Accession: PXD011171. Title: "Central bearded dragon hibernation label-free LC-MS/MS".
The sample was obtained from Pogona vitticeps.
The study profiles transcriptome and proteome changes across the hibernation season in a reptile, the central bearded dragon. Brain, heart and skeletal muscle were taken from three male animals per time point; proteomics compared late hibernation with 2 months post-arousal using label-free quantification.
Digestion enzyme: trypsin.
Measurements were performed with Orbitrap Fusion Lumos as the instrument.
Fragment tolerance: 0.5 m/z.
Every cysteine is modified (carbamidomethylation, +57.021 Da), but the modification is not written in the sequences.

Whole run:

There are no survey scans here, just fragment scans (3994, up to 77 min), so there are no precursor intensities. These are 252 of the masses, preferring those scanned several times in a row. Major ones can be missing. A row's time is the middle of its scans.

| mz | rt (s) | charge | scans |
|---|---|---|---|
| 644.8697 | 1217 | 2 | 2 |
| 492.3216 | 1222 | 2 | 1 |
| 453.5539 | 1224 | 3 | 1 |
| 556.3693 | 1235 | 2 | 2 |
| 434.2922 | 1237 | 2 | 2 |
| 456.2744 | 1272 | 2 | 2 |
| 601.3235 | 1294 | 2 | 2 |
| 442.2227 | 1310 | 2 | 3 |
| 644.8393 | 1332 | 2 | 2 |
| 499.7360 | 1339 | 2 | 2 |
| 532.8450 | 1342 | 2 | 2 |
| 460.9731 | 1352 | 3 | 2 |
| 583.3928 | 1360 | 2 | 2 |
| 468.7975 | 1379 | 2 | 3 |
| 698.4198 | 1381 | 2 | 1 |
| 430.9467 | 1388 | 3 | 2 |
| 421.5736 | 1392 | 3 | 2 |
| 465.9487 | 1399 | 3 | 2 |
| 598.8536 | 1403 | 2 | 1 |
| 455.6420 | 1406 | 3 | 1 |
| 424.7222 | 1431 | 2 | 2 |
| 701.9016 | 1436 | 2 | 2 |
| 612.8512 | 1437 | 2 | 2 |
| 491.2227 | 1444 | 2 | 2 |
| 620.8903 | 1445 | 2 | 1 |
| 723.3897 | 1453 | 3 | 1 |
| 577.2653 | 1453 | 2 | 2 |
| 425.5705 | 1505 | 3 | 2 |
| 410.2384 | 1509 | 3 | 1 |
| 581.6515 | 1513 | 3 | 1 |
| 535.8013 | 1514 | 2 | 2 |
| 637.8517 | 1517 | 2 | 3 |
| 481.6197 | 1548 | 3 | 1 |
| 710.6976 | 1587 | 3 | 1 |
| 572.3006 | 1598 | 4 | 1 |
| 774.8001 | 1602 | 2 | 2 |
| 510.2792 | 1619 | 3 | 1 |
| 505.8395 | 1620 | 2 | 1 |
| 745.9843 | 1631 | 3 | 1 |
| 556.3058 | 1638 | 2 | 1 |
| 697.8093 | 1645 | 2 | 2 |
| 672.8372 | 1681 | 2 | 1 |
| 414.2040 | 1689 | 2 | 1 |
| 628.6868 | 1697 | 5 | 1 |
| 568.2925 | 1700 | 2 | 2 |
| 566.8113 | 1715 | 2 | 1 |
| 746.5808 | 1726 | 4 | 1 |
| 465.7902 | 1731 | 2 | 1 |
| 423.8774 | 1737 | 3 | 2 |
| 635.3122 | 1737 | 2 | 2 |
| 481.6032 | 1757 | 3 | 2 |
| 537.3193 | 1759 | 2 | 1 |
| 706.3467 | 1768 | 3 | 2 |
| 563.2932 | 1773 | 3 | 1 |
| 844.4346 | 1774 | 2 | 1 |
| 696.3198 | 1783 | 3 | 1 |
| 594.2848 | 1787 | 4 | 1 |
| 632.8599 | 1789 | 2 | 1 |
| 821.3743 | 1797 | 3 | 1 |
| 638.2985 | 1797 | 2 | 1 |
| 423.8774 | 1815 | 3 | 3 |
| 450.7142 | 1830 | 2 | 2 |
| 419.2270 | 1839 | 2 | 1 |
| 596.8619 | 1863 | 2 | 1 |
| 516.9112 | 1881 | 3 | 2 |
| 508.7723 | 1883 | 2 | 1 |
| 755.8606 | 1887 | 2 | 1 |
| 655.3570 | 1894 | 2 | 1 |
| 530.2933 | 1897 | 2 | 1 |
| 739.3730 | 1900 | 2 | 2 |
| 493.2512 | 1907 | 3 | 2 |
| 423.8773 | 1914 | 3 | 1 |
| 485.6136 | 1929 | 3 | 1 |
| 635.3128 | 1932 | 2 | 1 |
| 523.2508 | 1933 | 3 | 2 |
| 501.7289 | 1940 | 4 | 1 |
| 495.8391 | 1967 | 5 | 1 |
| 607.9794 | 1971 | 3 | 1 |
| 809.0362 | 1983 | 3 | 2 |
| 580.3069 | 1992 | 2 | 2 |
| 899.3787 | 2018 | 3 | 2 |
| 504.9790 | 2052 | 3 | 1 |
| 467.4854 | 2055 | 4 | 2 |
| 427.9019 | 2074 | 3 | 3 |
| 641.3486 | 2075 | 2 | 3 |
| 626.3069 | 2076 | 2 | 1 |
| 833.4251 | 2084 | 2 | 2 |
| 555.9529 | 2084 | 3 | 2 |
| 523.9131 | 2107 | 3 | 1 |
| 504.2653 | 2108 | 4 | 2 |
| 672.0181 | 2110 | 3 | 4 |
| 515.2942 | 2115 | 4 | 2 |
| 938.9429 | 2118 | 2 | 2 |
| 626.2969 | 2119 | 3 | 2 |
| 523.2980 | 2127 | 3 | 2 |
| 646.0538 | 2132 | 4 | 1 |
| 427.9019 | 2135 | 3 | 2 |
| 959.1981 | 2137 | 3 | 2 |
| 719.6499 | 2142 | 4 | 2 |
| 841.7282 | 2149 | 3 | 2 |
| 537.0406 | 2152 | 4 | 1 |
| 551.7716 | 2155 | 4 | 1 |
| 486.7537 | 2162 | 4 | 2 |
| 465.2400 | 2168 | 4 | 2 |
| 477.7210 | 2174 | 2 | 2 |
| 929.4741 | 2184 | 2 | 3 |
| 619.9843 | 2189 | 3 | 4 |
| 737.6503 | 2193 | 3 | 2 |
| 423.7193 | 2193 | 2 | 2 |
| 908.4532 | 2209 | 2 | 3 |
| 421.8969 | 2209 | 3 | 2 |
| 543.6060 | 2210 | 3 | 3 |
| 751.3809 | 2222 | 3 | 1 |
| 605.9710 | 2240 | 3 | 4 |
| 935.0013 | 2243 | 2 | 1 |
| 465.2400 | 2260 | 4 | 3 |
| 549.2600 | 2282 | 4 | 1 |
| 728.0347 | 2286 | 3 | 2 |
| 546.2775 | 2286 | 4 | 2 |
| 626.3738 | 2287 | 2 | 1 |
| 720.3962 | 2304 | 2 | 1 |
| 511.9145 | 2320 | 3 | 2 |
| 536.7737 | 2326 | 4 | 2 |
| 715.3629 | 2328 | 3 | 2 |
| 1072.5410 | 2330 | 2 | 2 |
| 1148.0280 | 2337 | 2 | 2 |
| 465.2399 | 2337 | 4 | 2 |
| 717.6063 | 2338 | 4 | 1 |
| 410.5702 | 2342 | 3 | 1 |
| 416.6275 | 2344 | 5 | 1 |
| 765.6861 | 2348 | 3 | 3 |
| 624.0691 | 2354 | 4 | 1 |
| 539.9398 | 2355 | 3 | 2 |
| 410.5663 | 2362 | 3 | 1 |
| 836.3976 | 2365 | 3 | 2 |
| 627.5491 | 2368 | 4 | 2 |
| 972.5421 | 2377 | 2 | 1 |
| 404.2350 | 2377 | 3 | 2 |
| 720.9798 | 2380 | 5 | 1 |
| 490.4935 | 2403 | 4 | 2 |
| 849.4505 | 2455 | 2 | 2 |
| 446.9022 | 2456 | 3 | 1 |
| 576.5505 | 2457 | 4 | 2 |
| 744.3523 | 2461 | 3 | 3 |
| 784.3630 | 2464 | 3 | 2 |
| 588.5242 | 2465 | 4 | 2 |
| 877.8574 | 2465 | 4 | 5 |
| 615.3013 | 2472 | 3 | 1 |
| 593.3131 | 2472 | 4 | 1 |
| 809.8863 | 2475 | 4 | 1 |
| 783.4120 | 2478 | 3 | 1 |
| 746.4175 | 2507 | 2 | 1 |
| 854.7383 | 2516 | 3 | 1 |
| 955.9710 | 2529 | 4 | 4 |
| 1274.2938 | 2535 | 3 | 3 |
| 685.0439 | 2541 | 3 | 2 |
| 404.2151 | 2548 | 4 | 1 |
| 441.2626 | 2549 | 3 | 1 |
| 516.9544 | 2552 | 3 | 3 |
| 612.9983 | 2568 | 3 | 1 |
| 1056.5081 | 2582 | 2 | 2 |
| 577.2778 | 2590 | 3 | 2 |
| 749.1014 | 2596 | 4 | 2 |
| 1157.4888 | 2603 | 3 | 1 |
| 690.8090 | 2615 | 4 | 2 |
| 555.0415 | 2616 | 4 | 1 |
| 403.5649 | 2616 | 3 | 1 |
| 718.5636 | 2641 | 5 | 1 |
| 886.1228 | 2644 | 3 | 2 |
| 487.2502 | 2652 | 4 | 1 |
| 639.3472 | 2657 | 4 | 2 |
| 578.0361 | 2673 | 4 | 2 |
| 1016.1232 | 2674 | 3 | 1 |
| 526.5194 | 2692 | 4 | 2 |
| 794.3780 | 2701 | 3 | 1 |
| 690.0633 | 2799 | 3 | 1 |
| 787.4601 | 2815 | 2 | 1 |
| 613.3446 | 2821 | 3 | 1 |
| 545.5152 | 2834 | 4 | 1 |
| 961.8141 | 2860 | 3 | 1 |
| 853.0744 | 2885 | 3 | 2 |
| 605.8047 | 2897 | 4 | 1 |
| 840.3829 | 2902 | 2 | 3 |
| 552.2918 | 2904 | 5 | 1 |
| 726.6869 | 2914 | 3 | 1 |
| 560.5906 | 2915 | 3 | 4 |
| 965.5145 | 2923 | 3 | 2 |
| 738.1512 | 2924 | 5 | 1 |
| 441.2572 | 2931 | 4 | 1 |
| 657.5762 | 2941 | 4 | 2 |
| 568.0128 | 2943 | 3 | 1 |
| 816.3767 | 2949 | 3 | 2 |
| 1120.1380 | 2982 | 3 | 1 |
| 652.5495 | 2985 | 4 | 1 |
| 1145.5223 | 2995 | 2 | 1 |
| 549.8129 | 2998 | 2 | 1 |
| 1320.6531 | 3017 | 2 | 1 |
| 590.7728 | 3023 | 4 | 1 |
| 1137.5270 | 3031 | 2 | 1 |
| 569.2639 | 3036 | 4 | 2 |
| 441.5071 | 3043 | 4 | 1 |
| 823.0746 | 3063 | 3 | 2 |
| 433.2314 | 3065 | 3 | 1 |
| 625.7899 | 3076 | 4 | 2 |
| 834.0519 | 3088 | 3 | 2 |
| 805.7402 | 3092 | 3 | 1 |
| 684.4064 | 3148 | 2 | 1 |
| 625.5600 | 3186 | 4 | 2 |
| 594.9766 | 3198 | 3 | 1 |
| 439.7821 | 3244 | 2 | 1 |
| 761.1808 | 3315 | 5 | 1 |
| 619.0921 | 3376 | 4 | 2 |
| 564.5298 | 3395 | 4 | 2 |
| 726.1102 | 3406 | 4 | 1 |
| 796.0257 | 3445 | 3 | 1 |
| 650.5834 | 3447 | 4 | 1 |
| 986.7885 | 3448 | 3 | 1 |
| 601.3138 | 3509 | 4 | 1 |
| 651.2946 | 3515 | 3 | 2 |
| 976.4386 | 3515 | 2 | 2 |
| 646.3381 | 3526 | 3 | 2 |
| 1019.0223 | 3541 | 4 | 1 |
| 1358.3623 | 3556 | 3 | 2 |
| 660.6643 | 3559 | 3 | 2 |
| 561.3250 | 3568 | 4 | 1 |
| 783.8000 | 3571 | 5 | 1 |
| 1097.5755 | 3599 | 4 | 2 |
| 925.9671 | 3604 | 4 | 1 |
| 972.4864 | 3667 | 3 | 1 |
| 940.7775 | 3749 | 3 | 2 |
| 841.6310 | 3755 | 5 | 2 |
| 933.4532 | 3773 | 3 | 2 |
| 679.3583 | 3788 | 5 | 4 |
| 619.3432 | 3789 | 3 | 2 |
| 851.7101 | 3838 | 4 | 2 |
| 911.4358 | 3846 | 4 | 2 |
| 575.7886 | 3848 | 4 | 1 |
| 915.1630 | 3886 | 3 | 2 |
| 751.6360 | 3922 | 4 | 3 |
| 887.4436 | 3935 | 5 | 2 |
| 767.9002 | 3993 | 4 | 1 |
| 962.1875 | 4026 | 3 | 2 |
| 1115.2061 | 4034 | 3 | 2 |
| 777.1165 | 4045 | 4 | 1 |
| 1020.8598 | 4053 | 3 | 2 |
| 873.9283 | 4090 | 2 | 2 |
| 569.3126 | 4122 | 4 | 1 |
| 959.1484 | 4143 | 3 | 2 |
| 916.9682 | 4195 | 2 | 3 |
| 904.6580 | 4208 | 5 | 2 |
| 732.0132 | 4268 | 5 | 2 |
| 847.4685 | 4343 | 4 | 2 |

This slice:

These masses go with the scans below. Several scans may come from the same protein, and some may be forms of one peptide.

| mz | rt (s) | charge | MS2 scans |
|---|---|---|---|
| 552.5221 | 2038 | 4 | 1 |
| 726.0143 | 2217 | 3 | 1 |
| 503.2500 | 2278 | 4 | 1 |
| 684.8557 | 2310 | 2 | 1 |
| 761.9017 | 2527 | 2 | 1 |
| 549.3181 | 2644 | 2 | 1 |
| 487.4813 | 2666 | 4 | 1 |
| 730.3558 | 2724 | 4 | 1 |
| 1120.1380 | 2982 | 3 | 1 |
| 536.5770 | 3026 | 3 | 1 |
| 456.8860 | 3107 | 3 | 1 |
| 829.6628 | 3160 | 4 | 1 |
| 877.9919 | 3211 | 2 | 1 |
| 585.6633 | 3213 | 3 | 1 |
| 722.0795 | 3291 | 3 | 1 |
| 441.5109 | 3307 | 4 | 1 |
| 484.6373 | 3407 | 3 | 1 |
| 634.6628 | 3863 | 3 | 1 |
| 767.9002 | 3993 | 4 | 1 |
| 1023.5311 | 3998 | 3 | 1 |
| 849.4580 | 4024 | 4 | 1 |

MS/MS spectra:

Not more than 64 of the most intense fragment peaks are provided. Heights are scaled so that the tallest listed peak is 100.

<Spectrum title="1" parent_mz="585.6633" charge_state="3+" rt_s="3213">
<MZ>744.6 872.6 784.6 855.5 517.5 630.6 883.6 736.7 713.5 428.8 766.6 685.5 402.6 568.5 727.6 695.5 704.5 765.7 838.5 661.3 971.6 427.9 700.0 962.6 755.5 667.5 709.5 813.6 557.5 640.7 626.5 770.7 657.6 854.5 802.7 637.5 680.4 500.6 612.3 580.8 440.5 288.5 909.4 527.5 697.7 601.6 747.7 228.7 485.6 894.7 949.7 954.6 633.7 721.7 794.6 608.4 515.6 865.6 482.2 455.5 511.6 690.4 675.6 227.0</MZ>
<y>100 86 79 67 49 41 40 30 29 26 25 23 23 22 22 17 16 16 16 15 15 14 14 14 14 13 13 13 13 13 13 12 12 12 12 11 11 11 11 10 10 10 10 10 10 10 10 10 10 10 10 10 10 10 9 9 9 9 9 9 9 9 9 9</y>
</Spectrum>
Annotation: 288.5 [y2+ +IR], 517.5 [y4+ +DN], 630.6 [y5+ +L], 744.6 [y6+ +N], 872.6 [y7+ +Q], 971.6 [y8+ +V], 511.6 [b5+], 626.5 [b6+ +D], 713.5 [b7+ +S], 784.6 [b8+ +A], 883.6 [b9+ +V], 855.5 [y7-NH3+], 695.5 [b7-H2O+]
Putative peptide: VVKALDSAVQNLDNIR 99%
From: Hemoglobin subunit alpha-D-like (LOC140702511, A0ABM5EZL1) (or a close relative)

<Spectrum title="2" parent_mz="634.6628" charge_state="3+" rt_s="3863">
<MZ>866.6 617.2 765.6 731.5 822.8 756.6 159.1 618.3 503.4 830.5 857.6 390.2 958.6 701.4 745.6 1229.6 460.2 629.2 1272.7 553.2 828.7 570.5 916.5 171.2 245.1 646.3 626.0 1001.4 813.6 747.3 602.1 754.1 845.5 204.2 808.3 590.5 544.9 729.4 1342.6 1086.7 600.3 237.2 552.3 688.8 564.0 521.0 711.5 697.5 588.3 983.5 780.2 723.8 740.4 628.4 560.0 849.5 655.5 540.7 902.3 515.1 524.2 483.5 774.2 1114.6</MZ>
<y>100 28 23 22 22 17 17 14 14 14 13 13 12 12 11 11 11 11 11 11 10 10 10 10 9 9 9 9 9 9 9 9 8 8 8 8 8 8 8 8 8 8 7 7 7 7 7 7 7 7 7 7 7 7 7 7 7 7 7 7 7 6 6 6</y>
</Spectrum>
Annotation: 204.2 [y2+ +GK], 390.2 [y3+ +W], 503.4 [y4+ +I], 618.3 [y5+ +D], 731.5 [y6+ +I], 830.5 [y7+ +V], 958.6 [y8+ +K], 1086.7 [y9+ +Q], 1272.7 [y10+ +W], 701.4 [y11++ +E], 765.6 [y12++ +Q], 822.8 [y13++ +D], 866.6 [y14++ +S], 171.2 [b2+ +GL], 600.3 [y5-H2O+], 857.6 [y14-H2O++], 756.6 [y12-H2O++ or b13++], 159.1 [imm. W]
Putative peptide: GLSDQEWQKVIDIWGK 99%
From: Myoglobin (MB, A0A6J0T7B6)

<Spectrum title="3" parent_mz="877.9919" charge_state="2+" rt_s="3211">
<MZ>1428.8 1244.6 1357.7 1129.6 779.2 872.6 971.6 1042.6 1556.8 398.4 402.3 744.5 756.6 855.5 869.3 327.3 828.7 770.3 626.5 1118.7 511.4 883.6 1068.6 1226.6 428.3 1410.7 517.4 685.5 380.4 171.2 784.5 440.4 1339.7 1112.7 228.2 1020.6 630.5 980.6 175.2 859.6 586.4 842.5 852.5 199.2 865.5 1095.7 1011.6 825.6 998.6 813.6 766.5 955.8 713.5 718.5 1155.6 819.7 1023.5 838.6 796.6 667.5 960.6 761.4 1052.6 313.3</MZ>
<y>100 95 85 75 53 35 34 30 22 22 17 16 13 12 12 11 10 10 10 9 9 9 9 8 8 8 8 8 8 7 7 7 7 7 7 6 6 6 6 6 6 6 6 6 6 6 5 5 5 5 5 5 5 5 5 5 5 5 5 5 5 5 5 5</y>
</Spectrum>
The same neutral mass as scan 1, in a different charge state and at about the same time. Recurring here: that scan's b7+, b8+, b9+, y4+, y5+, y6+, y7+ and y8+.
Annotation: 175.2 [y1+ +R], 402.3 [y3+ +NI], 517.4 [y4+ +D], 630.5 [y5+ +L], 744.5 [y6+ +N], 872.6 [y7+ +Q], 971.6 [y8+ +V], 1042.6 [y9+ +A], 1129.6 [y10+ +S], 1244.6 [y11+ +D], 1357.7 [y12+ +L], 1428.8 [y13+ +A], 1556.8 [y14+ +K], 779.2 [y14++], 828.7 [y15++ +V], 199.2 [b2+ +VV], 327.3 [b3+ +K], 398.4 [b4+ +A], 511.4 [b5+ +L], 626.5 [b6+ +D], 713.5 [b7+ +S], 784.5 [b8+ +A], 883.6 [b9+ +V], 1011.6 [b10+ +Q], 855.5 [y7-NH3+], 1112.7 [y10-NH3+], 1226.6 [y11-H2O+], 1339.7 [y12-H2O+], 1410.7 [y13-H2O+], 380.4 [b4-H2O+], 766.5 [b8-H2O+], 865.5 [b9-H2O+], 171.2 [a2+], 685.5 [a7+], 756.6 [a8+], 869.3 [precursor-H2O++]
Putative peptide: VVKALDSAVQNLDNIR 99%
From: Hemoglobin subunit alpha-D-like (LOC140702511, A0ABM5EZL1) (or a close relative)

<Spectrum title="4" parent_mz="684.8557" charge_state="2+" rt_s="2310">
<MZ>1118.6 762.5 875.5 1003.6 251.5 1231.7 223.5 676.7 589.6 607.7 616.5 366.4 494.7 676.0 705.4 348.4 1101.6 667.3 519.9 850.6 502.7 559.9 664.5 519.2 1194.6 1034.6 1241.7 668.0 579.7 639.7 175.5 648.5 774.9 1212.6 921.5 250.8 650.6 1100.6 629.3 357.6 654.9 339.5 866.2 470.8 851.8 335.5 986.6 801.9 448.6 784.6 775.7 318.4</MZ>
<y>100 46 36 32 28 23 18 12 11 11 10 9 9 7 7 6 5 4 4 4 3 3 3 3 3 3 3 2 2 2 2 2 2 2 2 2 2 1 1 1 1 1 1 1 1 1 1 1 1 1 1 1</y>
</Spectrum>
Annotation: 519.2 [y4+], 648.5 [y5+ +E], 705.4 [y6+ +G], 762.5 [y7+ +G], 875.5 [y8+ +L], 1003.6 [y9+ +K], 502.7 [y9++], 1118.6 [y10+ +D], 559.9 [y10++], 1231.7 [y11+ +L], 616.5 [y11++], 251.5 [b2+ +HL], 366.4 [b3+ +D], 494.7 [b4+ +K], 664.5 [b6+ +LG], 850.6 [b8+ +GE], 1034.6 [b10+ +AL], 1194.6 [b11+ +C], 1101.6 [y10-NH3+], 348.4 [b3-H2O+], 589.6 [b5-H2O+], 223.5 [a2+], 607.7 [b5+ or y11-H2O++], 676.0 [precursor-H2O++], 851.8 [b8+ 13C]
Putative peptide: HLDKLGGEALCR 99%
From: Hemoglobin subunit alpha-D-like (LOC140702511, A0ABM5EZL1) (or a close relative)

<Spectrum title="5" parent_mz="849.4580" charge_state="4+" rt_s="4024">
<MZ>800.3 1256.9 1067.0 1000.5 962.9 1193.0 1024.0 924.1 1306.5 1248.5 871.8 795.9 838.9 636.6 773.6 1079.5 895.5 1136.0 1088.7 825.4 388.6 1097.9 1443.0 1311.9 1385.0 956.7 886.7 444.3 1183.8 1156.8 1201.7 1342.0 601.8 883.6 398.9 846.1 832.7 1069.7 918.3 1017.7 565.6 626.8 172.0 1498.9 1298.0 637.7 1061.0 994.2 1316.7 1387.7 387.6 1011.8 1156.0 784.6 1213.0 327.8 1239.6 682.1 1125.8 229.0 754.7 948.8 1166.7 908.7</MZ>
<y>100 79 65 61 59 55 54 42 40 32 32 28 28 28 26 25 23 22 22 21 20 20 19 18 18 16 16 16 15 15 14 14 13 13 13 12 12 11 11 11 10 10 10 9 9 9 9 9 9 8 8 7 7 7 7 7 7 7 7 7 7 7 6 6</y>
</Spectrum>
Compared with scan 3, this peptide measures about 1639.83 Da heavier. Recurring here: scan 3's b8+, b9+ and b10+.
Annotation: 565.6 [y4+], 636.6 [y5+ +A], 773.6 [y6+ +H], 387.6 [y6++], 886.7 [y7+ +L], 1088.7 [y9+ +SD], 1201.7 [y10+ +L], 601.8 [y10++], 1316.7 [y11+ +D], 1387.7 [y12+ +A], 1079.5 [y19++], 1136.0 [y20++ +L], 1193.0 [y21++ +N], 795.9 [y21+++], 1256.9 [y22++ +Q], 1306.5 [y23++ +V], 1342.0 [y24++ +A], 924.1 [y25+++ +S], 1443.0 [y26++ +D], 784.6 [b8+], 883.6 [b9+ +V], 1011.8 [b10+ +Q], 1125.8 [b11+ +N], 1097.9 [b21++], 1311.9 [b25++], 1183.8 [y10-H2O+ or y21-H2O++], 637.7 [y5+ 13C]
Putative peptide: VVKALDSAVQNLDNIRGTLADLSDLHAYNLR 99%
From: Hemoglobin subunit alpha-D-like (LOC140702511, A0ABM5EZL1) (or a close relative)

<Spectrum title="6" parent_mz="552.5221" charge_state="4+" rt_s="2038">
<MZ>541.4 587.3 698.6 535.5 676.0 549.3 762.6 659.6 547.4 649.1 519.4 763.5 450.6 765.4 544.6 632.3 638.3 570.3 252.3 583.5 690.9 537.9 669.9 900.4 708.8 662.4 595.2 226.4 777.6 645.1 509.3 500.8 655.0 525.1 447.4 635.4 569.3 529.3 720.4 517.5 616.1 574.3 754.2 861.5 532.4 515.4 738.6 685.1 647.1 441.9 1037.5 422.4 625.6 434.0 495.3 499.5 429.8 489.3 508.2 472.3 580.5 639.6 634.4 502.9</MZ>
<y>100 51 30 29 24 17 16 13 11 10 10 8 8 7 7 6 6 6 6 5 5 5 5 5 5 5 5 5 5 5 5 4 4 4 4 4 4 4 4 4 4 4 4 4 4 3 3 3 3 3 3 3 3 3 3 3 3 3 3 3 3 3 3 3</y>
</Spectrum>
Annotation: 547.4 [y5+], 662.4 [y6+ +D], 763.5 [y7+ +T], 900.4 [y8+ +H], 1037.5 [y9+ +H], 519.4 [y9++], 583.5 [y10++ +K], 649.1 [y11++ +M], 698.6 [y12++ +V], 762.6 [y13++ +K], 541.4 [y14+++ +P], 252.3 [b2+ +HN], 472.3 [b4+ +GY], 587.3 [b5+ +D], 570.3 [b5-NH3+]
Putative peptide: HNGYDPKVMKHHTDLEASK 99%
From: Creatine kinase S-type, mitochondrial (CKMT2, A0A6J0TID5)

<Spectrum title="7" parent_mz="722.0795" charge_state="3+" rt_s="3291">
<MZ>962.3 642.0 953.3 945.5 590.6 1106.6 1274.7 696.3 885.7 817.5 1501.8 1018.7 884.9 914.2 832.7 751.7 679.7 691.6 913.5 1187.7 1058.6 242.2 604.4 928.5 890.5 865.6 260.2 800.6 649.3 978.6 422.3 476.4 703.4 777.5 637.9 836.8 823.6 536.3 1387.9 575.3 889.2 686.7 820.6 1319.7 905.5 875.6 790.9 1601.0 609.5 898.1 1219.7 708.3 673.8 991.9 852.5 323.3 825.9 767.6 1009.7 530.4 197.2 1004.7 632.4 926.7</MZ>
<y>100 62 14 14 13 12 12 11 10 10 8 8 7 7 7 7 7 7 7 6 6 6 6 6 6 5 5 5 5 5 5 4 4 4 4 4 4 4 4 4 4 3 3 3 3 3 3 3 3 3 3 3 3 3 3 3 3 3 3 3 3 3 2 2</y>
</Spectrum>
Annotation: 260.2 [y2+ +LK], 604.4 [y5+ +KSE], 703.4 [y6+ +V], 817.5 [y7+ +N], 945.5 [y8+ +Q], 1058.6 [y9+ +I], 1187.7 [y10+ +E], 1274.7 [y11+ +S], 637.9 [y11++], 1387.9 [y12+ +L], 1501.8 [y13+ +N], 1601.0 [y14+ +V], 884.9 [y16++ +PA], 590.6 [y16+++], 913.5 [y17++ +G], 962.3 [y18++ +P], 642.0 [y18+++], 1018.7 [y19++ +L], 777.5 [b8+], 890.5 [b9+ +L], 1106.6 [b11+ +SE], 1219.7 [b12+ +I], 928.5 [y8-NH3+], 536.3 [a6+], 953.3 [b18++ or y18-H2O++]
Putative peptide: KLPGPAVNLSEIQNVKSELK 99%
From: Small muscular protein (SMPX, A0A6J0TBH1)

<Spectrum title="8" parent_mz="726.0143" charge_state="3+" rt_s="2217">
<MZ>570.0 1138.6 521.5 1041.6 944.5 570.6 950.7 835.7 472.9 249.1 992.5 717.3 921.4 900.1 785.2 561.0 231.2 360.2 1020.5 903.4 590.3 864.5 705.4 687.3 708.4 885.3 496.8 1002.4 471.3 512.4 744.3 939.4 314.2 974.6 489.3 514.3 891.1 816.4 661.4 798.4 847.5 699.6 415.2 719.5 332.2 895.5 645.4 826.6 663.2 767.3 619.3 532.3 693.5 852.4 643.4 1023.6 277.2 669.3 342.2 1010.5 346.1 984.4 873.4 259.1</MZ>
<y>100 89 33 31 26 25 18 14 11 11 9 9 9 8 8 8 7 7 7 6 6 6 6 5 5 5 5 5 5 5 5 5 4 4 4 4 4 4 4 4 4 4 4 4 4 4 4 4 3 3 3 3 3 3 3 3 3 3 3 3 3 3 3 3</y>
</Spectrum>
Annotation: 532.3 [y4+], 661.4 [y5+ +E], 847.5 [y7+ +GE], 944.5 [y8+ +P], 472.9 [y8++], 1041.6 [y9+ +P], 521.5 [y9++], 1138.6 [y10+ +P], 570.0 [y10++], 835.7 [y15++], 900.1 [y16++ +E], 950.7 [y17++ +T], 277.2 [b2+ +EF], 852.4 [b7+], 939.4 [b8+ +S], 643.4 [y5-H2O+], 259.1 [b2-H2O+], 360.2 [b3-H2O+], 489.3 [b4-H2O+], 590.3 [b5-H2O+], 921.4 [b8-H2O+], 249.1 [a2+]
Putative peptide: EFTETDESVPPPGEEEKKK 99%
From: Small muscular protein (SMPX, A0A6J0TBH1)

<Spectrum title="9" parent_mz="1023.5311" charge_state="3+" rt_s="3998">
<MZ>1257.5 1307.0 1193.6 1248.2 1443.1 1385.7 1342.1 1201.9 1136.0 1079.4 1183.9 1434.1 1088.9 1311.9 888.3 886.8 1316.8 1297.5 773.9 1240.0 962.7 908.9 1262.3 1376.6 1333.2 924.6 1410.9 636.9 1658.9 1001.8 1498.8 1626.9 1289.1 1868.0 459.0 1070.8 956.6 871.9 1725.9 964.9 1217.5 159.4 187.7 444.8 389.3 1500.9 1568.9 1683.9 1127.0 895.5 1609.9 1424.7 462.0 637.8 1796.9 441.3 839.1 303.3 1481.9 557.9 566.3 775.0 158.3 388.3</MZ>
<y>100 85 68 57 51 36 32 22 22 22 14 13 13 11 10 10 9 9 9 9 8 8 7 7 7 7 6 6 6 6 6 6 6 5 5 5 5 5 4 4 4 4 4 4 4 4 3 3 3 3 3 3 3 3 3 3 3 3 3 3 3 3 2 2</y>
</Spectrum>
Relative to scan 5, this peptide measures about 326.23 Da lighter. The peaks in common include that scan's y7+, y9+, y10+, y11+, y19++, y20++, y24++ and y26++.
Annotation: 773.9 [y6+], 886.8 [y7+ +L], 1001.8 [y8+ +D], 1088.9 [y9+ +S], 1201.9 [y10+ +L], 1316.8 [y11+ +D], 1500.9 [y13+ +LA], 964.9 [y17++], 1079.4 [y19++ +DN], 1136.0 [y20++ +L], 1342.1 [y24++], 1385.7 [y25++ +S], 1443.1 [y26++ +D], 1410.9 [b13+], 1568.9 [b15+ +GT], 1217.5 [b23++], 158.3 [y1-NH3+], 1127.0 [y20-H2O++], 1297.5 [y23-H2O++], 1376.6 [y25-H2O++], 1434.1 [y26-H2O++], 1183.9 [y10-H2O+ or y21-H2O++], 775.0 [y6+ 13C]
Putative peptide: ALDSAVQNLDNIRGTLADLSDLHAYNLR 99%
From: Hemoglobin subunit alpha-D-like (LOC140702511, A0ABM5EZL1) (or a close relative)

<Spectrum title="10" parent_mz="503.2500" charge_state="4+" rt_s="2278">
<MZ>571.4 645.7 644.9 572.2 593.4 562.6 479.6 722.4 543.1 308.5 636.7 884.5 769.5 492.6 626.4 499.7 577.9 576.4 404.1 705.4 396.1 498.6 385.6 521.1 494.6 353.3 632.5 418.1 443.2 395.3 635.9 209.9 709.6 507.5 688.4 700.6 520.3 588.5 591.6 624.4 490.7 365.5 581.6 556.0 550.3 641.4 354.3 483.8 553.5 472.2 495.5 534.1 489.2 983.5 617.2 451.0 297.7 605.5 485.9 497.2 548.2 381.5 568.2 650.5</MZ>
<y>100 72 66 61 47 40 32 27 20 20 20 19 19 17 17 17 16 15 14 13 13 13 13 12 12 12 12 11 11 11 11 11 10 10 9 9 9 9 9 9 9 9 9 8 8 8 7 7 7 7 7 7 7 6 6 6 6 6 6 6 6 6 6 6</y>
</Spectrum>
Annotation: 632.5 [y5+], 769.5 [y6+ +H], 385.6 [y6++], 884.5 [y7+ +D], 983.5 [y8+ +V], 492.6 [y8++], 543.1 [y9++ +T], 571.4 [y10++ +G], 381.5 [y10+++], 644.9 [y11++ +F], 709.6 [y12++ +E], 479.6 [b5+], 593.4 [b6+ +N], 722.4 [b7+ +E], 534.1 [y9-H2O++], 576.4 [b6-NH3+], 705.4 [b7-NH3+], 562.6 [y10-H2O++ or y15-H2O+++]
Putative peptide: HAVGNNEFGTVDHERLSK 99%
From: [Pyruvate dehydrogenase [acetyl-transferring]]-phosphatase 1, mitochondrial (PDP1, A0A6J0T4D4)

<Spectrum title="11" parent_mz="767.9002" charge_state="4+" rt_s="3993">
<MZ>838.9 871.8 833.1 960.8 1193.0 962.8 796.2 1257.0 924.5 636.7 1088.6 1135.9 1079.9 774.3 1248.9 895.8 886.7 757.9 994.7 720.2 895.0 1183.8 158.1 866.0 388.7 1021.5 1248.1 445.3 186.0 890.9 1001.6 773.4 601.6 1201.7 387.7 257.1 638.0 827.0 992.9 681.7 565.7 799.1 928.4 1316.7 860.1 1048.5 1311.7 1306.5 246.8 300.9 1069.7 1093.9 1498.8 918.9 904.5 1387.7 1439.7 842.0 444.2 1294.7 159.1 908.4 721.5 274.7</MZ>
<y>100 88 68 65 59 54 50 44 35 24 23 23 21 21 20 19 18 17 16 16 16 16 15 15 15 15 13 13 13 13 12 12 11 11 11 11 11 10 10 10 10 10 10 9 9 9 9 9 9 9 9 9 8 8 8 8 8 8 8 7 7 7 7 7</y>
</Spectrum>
Same neutral mass as scan 9, at another charge and at about the same time. Shared peaks include that scan's y6+, y7+, y8+, y9+, y10+, y11+ and y20++.
Annotation: 636.7 [y5+], 773.4 [y6+ +H], 886.7 [y7+ +L], 444.2 [y7++], 1001.6 [y8+ +D], 1088.6 [y9+ +S], 1201.7 [y10+ +L], 601.6 [y10++], 1316.7 [y11+ +D], 1387.7 [y12+ +A], 908.4 [y16++], 1021.5 [y18++ +NI], 681.7 [y18+++], 720.2 [y19+++ +D], 1135.9 [y20++ +L], 1193.0 [y21++ +N], 1257.0 [y22++ +Q], 1306.5 [y23++ +V], 895.0 [y24+++ +A], 1183.8 [y10-H2O+ or y21-H2O++]
Putative peptide: ALDSAVQNLDNIRGTLADLSDLHAYNLR 99%
From: Hemoglobin subunit alpha-D-like (LOC140702511, A0ABM5EZL1) (or a close relative)

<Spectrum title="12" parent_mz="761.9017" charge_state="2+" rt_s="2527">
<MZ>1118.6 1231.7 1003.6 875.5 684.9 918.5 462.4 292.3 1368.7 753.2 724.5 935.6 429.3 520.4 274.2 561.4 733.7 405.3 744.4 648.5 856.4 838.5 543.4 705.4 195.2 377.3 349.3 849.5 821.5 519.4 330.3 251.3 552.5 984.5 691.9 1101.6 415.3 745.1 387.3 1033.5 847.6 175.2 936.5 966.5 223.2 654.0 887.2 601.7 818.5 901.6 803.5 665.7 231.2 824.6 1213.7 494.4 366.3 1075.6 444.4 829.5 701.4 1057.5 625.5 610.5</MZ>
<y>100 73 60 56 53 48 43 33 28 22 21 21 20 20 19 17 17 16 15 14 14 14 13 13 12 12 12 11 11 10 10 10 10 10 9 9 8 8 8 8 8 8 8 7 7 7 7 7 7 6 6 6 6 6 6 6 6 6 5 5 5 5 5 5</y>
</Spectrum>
Relative to scan 4, the neutral mass is about 154.09 Da heavier. Recurring here: that scan's y4+, y6+, y8+, y9+, y10+ and y11+. Moved by the same mass: that scan's b2+ to 405.3 (b4+ here), b3+ to 520.4 (b5+ here), b6+ to 818.5 (b8+ here).
Annotation: 175.2 [y1+ +R], 519.4 [y4+ +ALC], 705.4 [y6+ +GE], 875.5 [y8+ +LG], 1003.6 [y9+ +K], 1118.6 [y10+ +D], 1231.7 [y11+ +L], 1368.7 [y12+ +H], 684.9 [y12++], 733.7 [y13++ +P], 292.3 [b3+ +GPH], 405.3 [b4+ +L], 520.4 [b5+ +D], 818.5 [b8+ +KLG], 1075.6 [b11+ +GEA], 1101.6 [y10-NH3+], 1213.7 [y11-H2O+], 724.5 [y13-H2O++], 274.2 [b3-H2O+], 387.3 [b4-H2O+], 1057.5 [b11-H2O+], 377.3 [a4+], 847.6 [a9+], 429.3 [y8-H2O++ or b9-H2O++], 648.5 [y5+ or b6+], 744.4 [y7-H2O+ or b7-NH3+], 753.2 [precursor-H2O++]
Putative peptide: GPHLDKLGGEALCR 90%
From: Hemoglobin subunit alpha-D-like (LOC140702511, A0ABM5EZL1) (or a close relative)

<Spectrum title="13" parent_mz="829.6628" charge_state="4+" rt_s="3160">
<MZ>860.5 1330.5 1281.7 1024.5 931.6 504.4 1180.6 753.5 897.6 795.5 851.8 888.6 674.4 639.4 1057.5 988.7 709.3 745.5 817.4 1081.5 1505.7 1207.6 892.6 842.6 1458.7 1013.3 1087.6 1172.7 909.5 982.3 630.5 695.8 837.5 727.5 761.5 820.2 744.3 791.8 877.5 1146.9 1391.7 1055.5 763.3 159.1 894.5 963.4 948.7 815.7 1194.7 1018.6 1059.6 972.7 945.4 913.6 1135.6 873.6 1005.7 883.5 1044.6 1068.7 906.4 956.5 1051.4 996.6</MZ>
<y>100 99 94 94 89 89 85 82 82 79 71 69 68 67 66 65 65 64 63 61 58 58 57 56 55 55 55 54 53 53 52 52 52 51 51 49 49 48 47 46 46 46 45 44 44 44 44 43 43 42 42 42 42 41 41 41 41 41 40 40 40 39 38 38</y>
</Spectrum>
Annotation: 504.4 [y4+], 795.5 [y7+ +PGH], 909.5 [y8+ +N], 1024.5 [y9+ +D], 1180.6 [y11+ +GV], 1281.7 [y12+ +T], 906.4 [y16++], 963.4 [y17++ +D], 745.5 [b6+], 956.5 [b8+ +PN], 639.4 [b11++ +GYT], 1505.7 [b13+ +LD], 817.4 [b14++ +Q], 897.6 [b15++ +C], 1068.7 [b18++ +IQT], 1146.9 [b20++ +GV], 1057.5 [b28+++], 727.5 [b6-H2O+]
Putative peptide: LRDKMTPNGYTLDQCIQTGVDNPGHPFIK 99%
From: Creatine kinase S-type, mitochondrial (CKMT2, A0A6J0TID5)

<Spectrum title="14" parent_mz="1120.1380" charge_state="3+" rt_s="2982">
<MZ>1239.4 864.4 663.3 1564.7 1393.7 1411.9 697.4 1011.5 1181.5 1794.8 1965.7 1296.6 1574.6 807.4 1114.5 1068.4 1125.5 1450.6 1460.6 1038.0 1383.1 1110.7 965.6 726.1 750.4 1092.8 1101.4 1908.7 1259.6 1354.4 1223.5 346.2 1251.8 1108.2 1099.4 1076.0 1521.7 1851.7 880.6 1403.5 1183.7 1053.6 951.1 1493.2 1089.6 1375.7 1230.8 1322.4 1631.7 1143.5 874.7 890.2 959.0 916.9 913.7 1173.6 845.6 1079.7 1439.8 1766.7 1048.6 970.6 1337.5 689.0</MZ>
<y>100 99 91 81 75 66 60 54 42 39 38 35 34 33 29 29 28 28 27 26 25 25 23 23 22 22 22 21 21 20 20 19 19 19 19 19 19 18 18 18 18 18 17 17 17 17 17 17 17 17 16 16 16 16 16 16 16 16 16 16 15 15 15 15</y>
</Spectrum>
Annotation: 346.2 [y4+], 663.3 [y7+ +PGY], 750.4 [y8+ +S], 807.4 [y9+ +G], 1011.5 [y11+ +FG], 1239.4 [y14+ +GGN], 1296.6 [y15+ +G], 1393.7 [y16+ +P], 697.4 [y16++], 1450.6 [y17+ +G], 726.1 [y17++], 1564.7 [y19+ +GG], 1354.4 [y30++], 1383.1 [y31++ +G], 1411.9 [y32++ +G], 1493.2 [y33++ +Y], 1521.7 [y34++ +G], 1101.4 [y37+++ +GSD], 1068.4 [b12+], 1460.6 [b16+], 1574.6 [b17+ +N], 1631.7 [b18+ +G], 1794.8 [b19+ +Y], 1851.7 [b20+ +G], 1908.7 [b21+ +G], 1965.7 [b22+ +G], 1375.7 [y16-H2O+], 1223.5 [b14-NH3+], 864.4 [y10+ or b10+], 1125.5 [y12+ or b13+], 1114.5 [precursor-H2O+++]
Putative peptide: GGSDGYGGGRGFGDGYNGYGGGPGGGNFGGSPGYGGGR 99%
From: Heterogeneous nuclear ribonucleoproteins A2/B1 isoform X4 (HNRNPA2B1, A0A6J0SJF3)

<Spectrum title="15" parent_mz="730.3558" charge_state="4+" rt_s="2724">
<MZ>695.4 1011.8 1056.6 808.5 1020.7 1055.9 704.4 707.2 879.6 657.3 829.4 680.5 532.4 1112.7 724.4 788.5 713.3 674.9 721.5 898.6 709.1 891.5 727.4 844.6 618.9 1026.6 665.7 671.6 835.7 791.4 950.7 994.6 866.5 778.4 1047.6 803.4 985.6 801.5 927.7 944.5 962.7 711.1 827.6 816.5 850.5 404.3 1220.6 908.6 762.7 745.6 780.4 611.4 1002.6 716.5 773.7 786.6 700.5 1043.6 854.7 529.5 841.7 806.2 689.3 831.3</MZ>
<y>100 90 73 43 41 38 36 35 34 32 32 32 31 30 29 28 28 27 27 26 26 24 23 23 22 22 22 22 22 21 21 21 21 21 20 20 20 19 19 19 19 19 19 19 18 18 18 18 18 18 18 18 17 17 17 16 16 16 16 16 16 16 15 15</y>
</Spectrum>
Annotation: 404.3 [y4+], 532.4 [y5+ +Q], 695.4 [y6+ +Y], 808.5 [y7+ +I], 879.6 [y8+ +A], 950.7 [y9+ +A], 816.5 [b7+], 944.5 [b8+ +Q], 529.5 [b9++ +L], 1220.6 [b10+ +Y], 657.3 [b16+++], 1020.7 [b17++ +A], 1055.9 [b18++ +A], 704.4 [b18+++], 1112.7 [b19++ +I], 1011.8 [b17-H2O++]
Putative peptide: HGNRHTLQLYKCTEDDAAIYQASAR 99%
From: non-specific serine/threonine protein kinase (ALPK3, A0ABM5EWX4)

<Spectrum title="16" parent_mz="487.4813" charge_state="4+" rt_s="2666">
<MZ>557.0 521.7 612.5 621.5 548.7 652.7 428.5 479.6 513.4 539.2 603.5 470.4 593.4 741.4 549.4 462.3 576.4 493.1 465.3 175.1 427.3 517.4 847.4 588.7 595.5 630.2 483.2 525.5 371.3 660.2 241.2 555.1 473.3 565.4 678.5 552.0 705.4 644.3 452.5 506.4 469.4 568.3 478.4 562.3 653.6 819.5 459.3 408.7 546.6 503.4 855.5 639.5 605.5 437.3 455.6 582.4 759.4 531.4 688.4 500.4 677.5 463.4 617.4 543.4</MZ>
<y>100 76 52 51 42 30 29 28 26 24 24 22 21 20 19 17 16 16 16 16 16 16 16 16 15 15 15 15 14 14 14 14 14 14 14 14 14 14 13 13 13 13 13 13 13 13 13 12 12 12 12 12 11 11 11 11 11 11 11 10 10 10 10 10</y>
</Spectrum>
Annotation: 175.1 [y1+ +R], 427.3 [y3+ +HD], 741.4 [y6+ +GEK], 855.5 [y7+ +N], 493.1 [y8++ +E], 521.7 [y9++ +G], 557.0 [y10++ +A], 621.5 [y11++ +E], 462.3 [b4+], 593.4 [b5+ +M], 612.5 [y11-H2O++], 565.4 [a5+]
Putative peptide: YLQGMLEAGENGEKHDR 99%
From: PDZ and LIM domain protein 4 (PDLIM4, A0A6J0UVZ5)

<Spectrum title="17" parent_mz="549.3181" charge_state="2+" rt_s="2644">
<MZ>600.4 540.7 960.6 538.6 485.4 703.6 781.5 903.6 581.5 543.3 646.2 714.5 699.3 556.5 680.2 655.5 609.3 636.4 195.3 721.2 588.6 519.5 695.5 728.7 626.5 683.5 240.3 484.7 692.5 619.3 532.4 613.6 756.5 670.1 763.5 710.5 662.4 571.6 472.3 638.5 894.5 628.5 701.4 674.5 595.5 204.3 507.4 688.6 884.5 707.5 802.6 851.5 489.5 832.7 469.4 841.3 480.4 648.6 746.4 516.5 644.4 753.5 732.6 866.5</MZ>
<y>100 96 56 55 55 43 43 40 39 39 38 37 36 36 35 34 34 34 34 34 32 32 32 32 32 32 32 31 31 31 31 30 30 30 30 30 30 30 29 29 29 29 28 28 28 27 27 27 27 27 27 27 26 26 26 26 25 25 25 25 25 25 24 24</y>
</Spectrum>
Annotation: 204.3 [y2+ +GK], 489.5 [y5+ +TAL], 701.4 [y7+ +VL], 802.6 [y8+ +T], 903.6 [y9+ +T], 960.6 [y10+ +G], 195.3 [b2+ +HG], 609.3 [b6+], 710.5 [b7+ +T], 781.5 [b8+ +A], 894.5 [b9+ +L], 540.7 [precursor-H2O++]
Putative peptide: HGTTVLTALGK 99%
From: Myoglobin (MB, A0A6J0T7B6)

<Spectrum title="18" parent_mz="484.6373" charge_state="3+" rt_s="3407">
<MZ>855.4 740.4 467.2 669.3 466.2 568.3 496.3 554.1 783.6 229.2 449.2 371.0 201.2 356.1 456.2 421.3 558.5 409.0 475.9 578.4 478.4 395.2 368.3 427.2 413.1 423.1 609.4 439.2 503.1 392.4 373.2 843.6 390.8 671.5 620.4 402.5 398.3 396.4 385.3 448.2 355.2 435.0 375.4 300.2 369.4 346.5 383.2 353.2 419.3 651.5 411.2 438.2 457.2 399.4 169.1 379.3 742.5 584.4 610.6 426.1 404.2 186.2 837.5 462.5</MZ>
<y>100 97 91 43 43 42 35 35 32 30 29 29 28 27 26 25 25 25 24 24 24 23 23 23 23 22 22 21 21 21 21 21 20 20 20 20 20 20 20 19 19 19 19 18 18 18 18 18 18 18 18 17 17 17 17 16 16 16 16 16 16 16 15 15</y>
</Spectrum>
Against scan 17, the neutral mass is about 354.27 Da heavier. Shared peaks include scan 17's b6+. Moved by the same mass: that scan's y2+ to 558.5 (y5+ here), y5+ to 843.6 (y8+ here).
Annotation: 373.2 [y3+ +ILK], 558.5 [y5+ +GK], 671.5 [y6+ +L], 742.5 [y7+ +A], 843.6 [y8+ +T], 496.3 [b5+], 609.4 [b6+ +L], 467.2 [b10-H2O++]
Putative peptide: HGTTVLTALGKILK 95%
From: Myoglobin (MB, A0A6J0T7B6)

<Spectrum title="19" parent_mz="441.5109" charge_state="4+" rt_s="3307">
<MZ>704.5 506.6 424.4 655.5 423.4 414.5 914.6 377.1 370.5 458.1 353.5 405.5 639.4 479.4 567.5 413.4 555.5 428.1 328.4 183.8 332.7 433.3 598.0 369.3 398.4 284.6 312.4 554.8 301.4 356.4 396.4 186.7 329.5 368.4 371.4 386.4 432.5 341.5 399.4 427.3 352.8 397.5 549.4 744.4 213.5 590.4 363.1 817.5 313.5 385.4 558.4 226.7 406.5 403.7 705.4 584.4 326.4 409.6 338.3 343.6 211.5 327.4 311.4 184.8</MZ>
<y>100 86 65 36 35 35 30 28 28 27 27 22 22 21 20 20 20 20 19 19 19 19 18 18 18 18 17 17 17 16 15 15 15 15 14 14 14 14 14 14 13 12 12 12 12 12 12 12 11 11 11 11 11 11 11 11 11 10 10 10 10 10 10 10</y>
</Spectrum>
Annotation: 479.4 [y4+], 704.5 [y6+ +PQ], 817.5 [y7+ +L], 914.6 [y8+ +P], 458.1 [y8++], 506.6 [y9++ +P], 414.5 [b4+], 655.5 [b6+ +KI], 328.4 [b6++], 590.4 [y5-NH3+], 705.4 [y6+ 13C]
Putative peptide: GQDIKIPPPLPQFGKK 99%
From: Creatine kinase S-type, mitochondrial (CKMT2, A0A6J0TID5)

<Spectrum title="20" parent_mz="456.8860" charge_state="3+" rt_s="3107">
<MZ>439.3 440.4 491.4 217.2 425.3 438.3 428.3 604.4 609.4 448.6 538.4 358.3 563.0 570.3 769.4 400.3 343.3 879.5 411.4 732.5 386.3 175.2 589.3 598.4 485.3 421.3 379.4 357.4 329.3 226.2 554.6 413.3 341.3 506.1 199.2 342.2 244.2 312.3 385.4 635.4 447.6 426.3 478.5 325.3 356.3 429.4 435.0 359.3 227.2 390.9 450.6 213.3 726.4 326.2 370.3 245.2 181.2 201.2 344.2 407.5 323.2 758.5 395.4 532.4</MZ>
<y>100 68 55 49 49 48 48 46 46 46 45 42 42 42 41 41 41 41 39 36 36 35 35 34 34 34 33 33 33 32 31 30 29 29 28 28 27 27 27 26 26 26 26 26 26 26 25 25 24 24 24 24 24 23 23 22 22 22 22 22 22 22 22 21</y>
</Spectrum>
Annotation: 175.2 [y1+ +R], 491.4 [y4+ +GKM], 604.4 [y5+ +I], 732.5 [y6+ +Q], 879.5 [y7+ +F], 506.1 [y8++ +M], 563.0 [y9++ +N], 532.4 [b9++], 217.2 [a2+]
Putative peptide: DENMFQIGKMR 98%
From: Activated RNA polymerase II transcriptional coactivator p15 (SUB1, A0A6J0UU21)

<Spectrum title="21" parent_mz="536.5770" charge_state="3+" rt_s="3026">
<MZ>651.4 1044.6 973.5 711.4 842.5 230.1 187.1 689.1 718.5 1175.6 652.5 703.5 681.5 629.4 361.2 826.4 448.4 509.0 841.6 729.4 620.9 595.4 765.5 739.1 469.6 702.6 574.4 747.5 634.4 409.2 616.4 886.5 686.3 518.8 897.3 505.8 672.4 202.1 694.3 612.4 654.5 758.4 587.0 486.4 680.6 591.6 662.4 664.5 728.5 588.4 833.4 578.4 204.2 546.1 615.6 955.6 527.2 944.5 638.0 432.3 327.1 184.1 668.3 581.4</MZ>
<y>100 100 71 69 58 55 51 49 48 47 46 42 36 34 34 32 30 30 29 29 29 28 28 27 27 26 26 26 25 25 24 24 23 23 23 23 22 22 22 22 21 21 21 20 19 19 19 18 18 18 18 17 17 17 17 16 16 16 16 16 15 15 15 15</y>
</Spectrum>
Annotation: 204.2 [y2+ +QG], 747.5 [y13++], 230.1 [b2+ +ND], 361.2 [b3+ +M], 432.3 [b4+ +A], 527.2 [b9++], 629.4 [b11++ +FG], 202.1 [a2+]
Putative peptide: NDMASKYKDFGFQG 99%
From: Myoglobin (MB, A0A6J0T7B6)

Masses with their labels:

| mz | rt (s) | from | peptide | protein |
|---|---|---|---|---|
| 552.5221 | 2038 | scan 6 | HNGYDPKVMKHHTDLEASK | CKMT2 |
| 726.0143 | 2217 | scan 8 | EFTETDESVPPPGEEEKKK | SMPX |
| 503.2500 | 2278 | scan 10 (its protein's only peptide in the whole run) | HAVGNNEFGTVDHERLSK | PDP1 (rests on one peptide) |
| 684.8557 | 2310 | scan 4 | HLDKLGGEALCR | Hemoglobin subunit alpha-D-like (A0ABM5EZL1) (or a close relative) |
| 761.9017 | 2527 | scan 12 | GPHLDKLGGEALCR | Hemoglobin subunit alpha-D-like (A0ABM5EZL1) (or a close relative) |
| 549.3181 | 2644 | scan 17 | HGTTVLTALGK | Myoglobin (A0A6J0T7B6) |
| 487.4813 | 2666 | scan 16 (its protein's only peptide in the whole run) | YLQGMLEAGENGEKHDR | PDLIM4 (rests on one peptide) |
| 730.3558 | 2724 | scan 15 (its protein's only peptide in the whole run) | HGNRHTLQLYKCTEDDAAIYQASAR | ALPK3 (rests on one peptide) |
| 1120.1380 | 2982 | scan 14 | GGSDGYGGGRGFGDGYNGYGGGPGGGNFGGSPGYGGGR | HNRNPA2B1 |
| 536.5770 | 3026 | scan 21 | NDMASKYKDFGFQG | Myoglobin (A0A6J0T7B6) |
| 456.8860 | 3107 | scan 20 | DENMFQIGKMR | SUB1 |
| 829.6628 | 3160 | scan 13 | LRDKMTPNGYTLDQCIQTGVDNPGHPFIK | CKMT2 |
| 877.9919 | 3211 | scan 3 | VVKALDSAVQNLDNIR | Hemoglobin subunit alpha-D-like (A0ABM5EZL1) (or a close relative) |
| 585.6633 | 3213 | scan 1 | VVKALDSAVQNLDNIR | Hemoglobin subunit alpha-D-like (A0ABM5EZL1) (or a close relative) |
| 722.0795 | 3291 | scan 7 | KLPGPAVNLSEIQNVKSELK | SMPX |
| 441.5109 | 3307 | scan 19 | GQDIKIPPPLPQFGKK | CKMT2 |
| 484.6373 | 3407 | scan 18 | HGTTVLTALGKILK | Myoglobin (A0A6J0T7B6) |
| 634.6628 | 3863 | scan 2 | GLSDQEWQKVIDIWGK | Myoglobin (A0A6J0T7B6) |
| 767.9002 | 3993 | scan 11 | ALDSAVQNLDNIRGTLADLSDLHAYNLR | Hemoglobin subunit alpha-D-like (A0ABM5EZL1) (or a close relative) |
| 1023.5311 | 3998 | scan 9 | ALDSAVQNLDNIRGTLADLSDLHAYNLR | Hemoglobin subunit alpha-D-like (A0ABM5EZL1) (or a close relative) |
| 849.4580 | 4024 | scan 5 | VVKALDSAVQNLDNIRGTLADLSDLHAYNLR | Hemoglobin subunit alpha-D-like (A0ABM5EZL1) (or a close relative) |

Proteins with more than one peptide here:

- Scans 1, 3, 4, 5, 9, 11 and 12: 5 peptides of Hemoglobin subunit alpha-D-like (LOC140702511, A0ABM5EZL1). These scans cover residues 19-32 and 63-93 of its 142 residues.
- Scans 2, 17, 18 and 21: 4 peptides of Myoglobin (MB, A0A6J0T7B6). These scans cover residues 2-17, 65-78 and 141-154 of its 154 residues.
- Scans 6, 13 and 19: 3 peptides of Creatine kinase S-type, mitochondrial (CKMT2, A0A6J0TID5). These scans cover residues 76-104, 131-149 and 404-419 of its 419 residues.
- Scans 7 and 8: 2 peptides of Small muscular protein (SMPX, A0A6J0TBH1). These scans cover residues 35-53 and 60-79 of its 86 residues.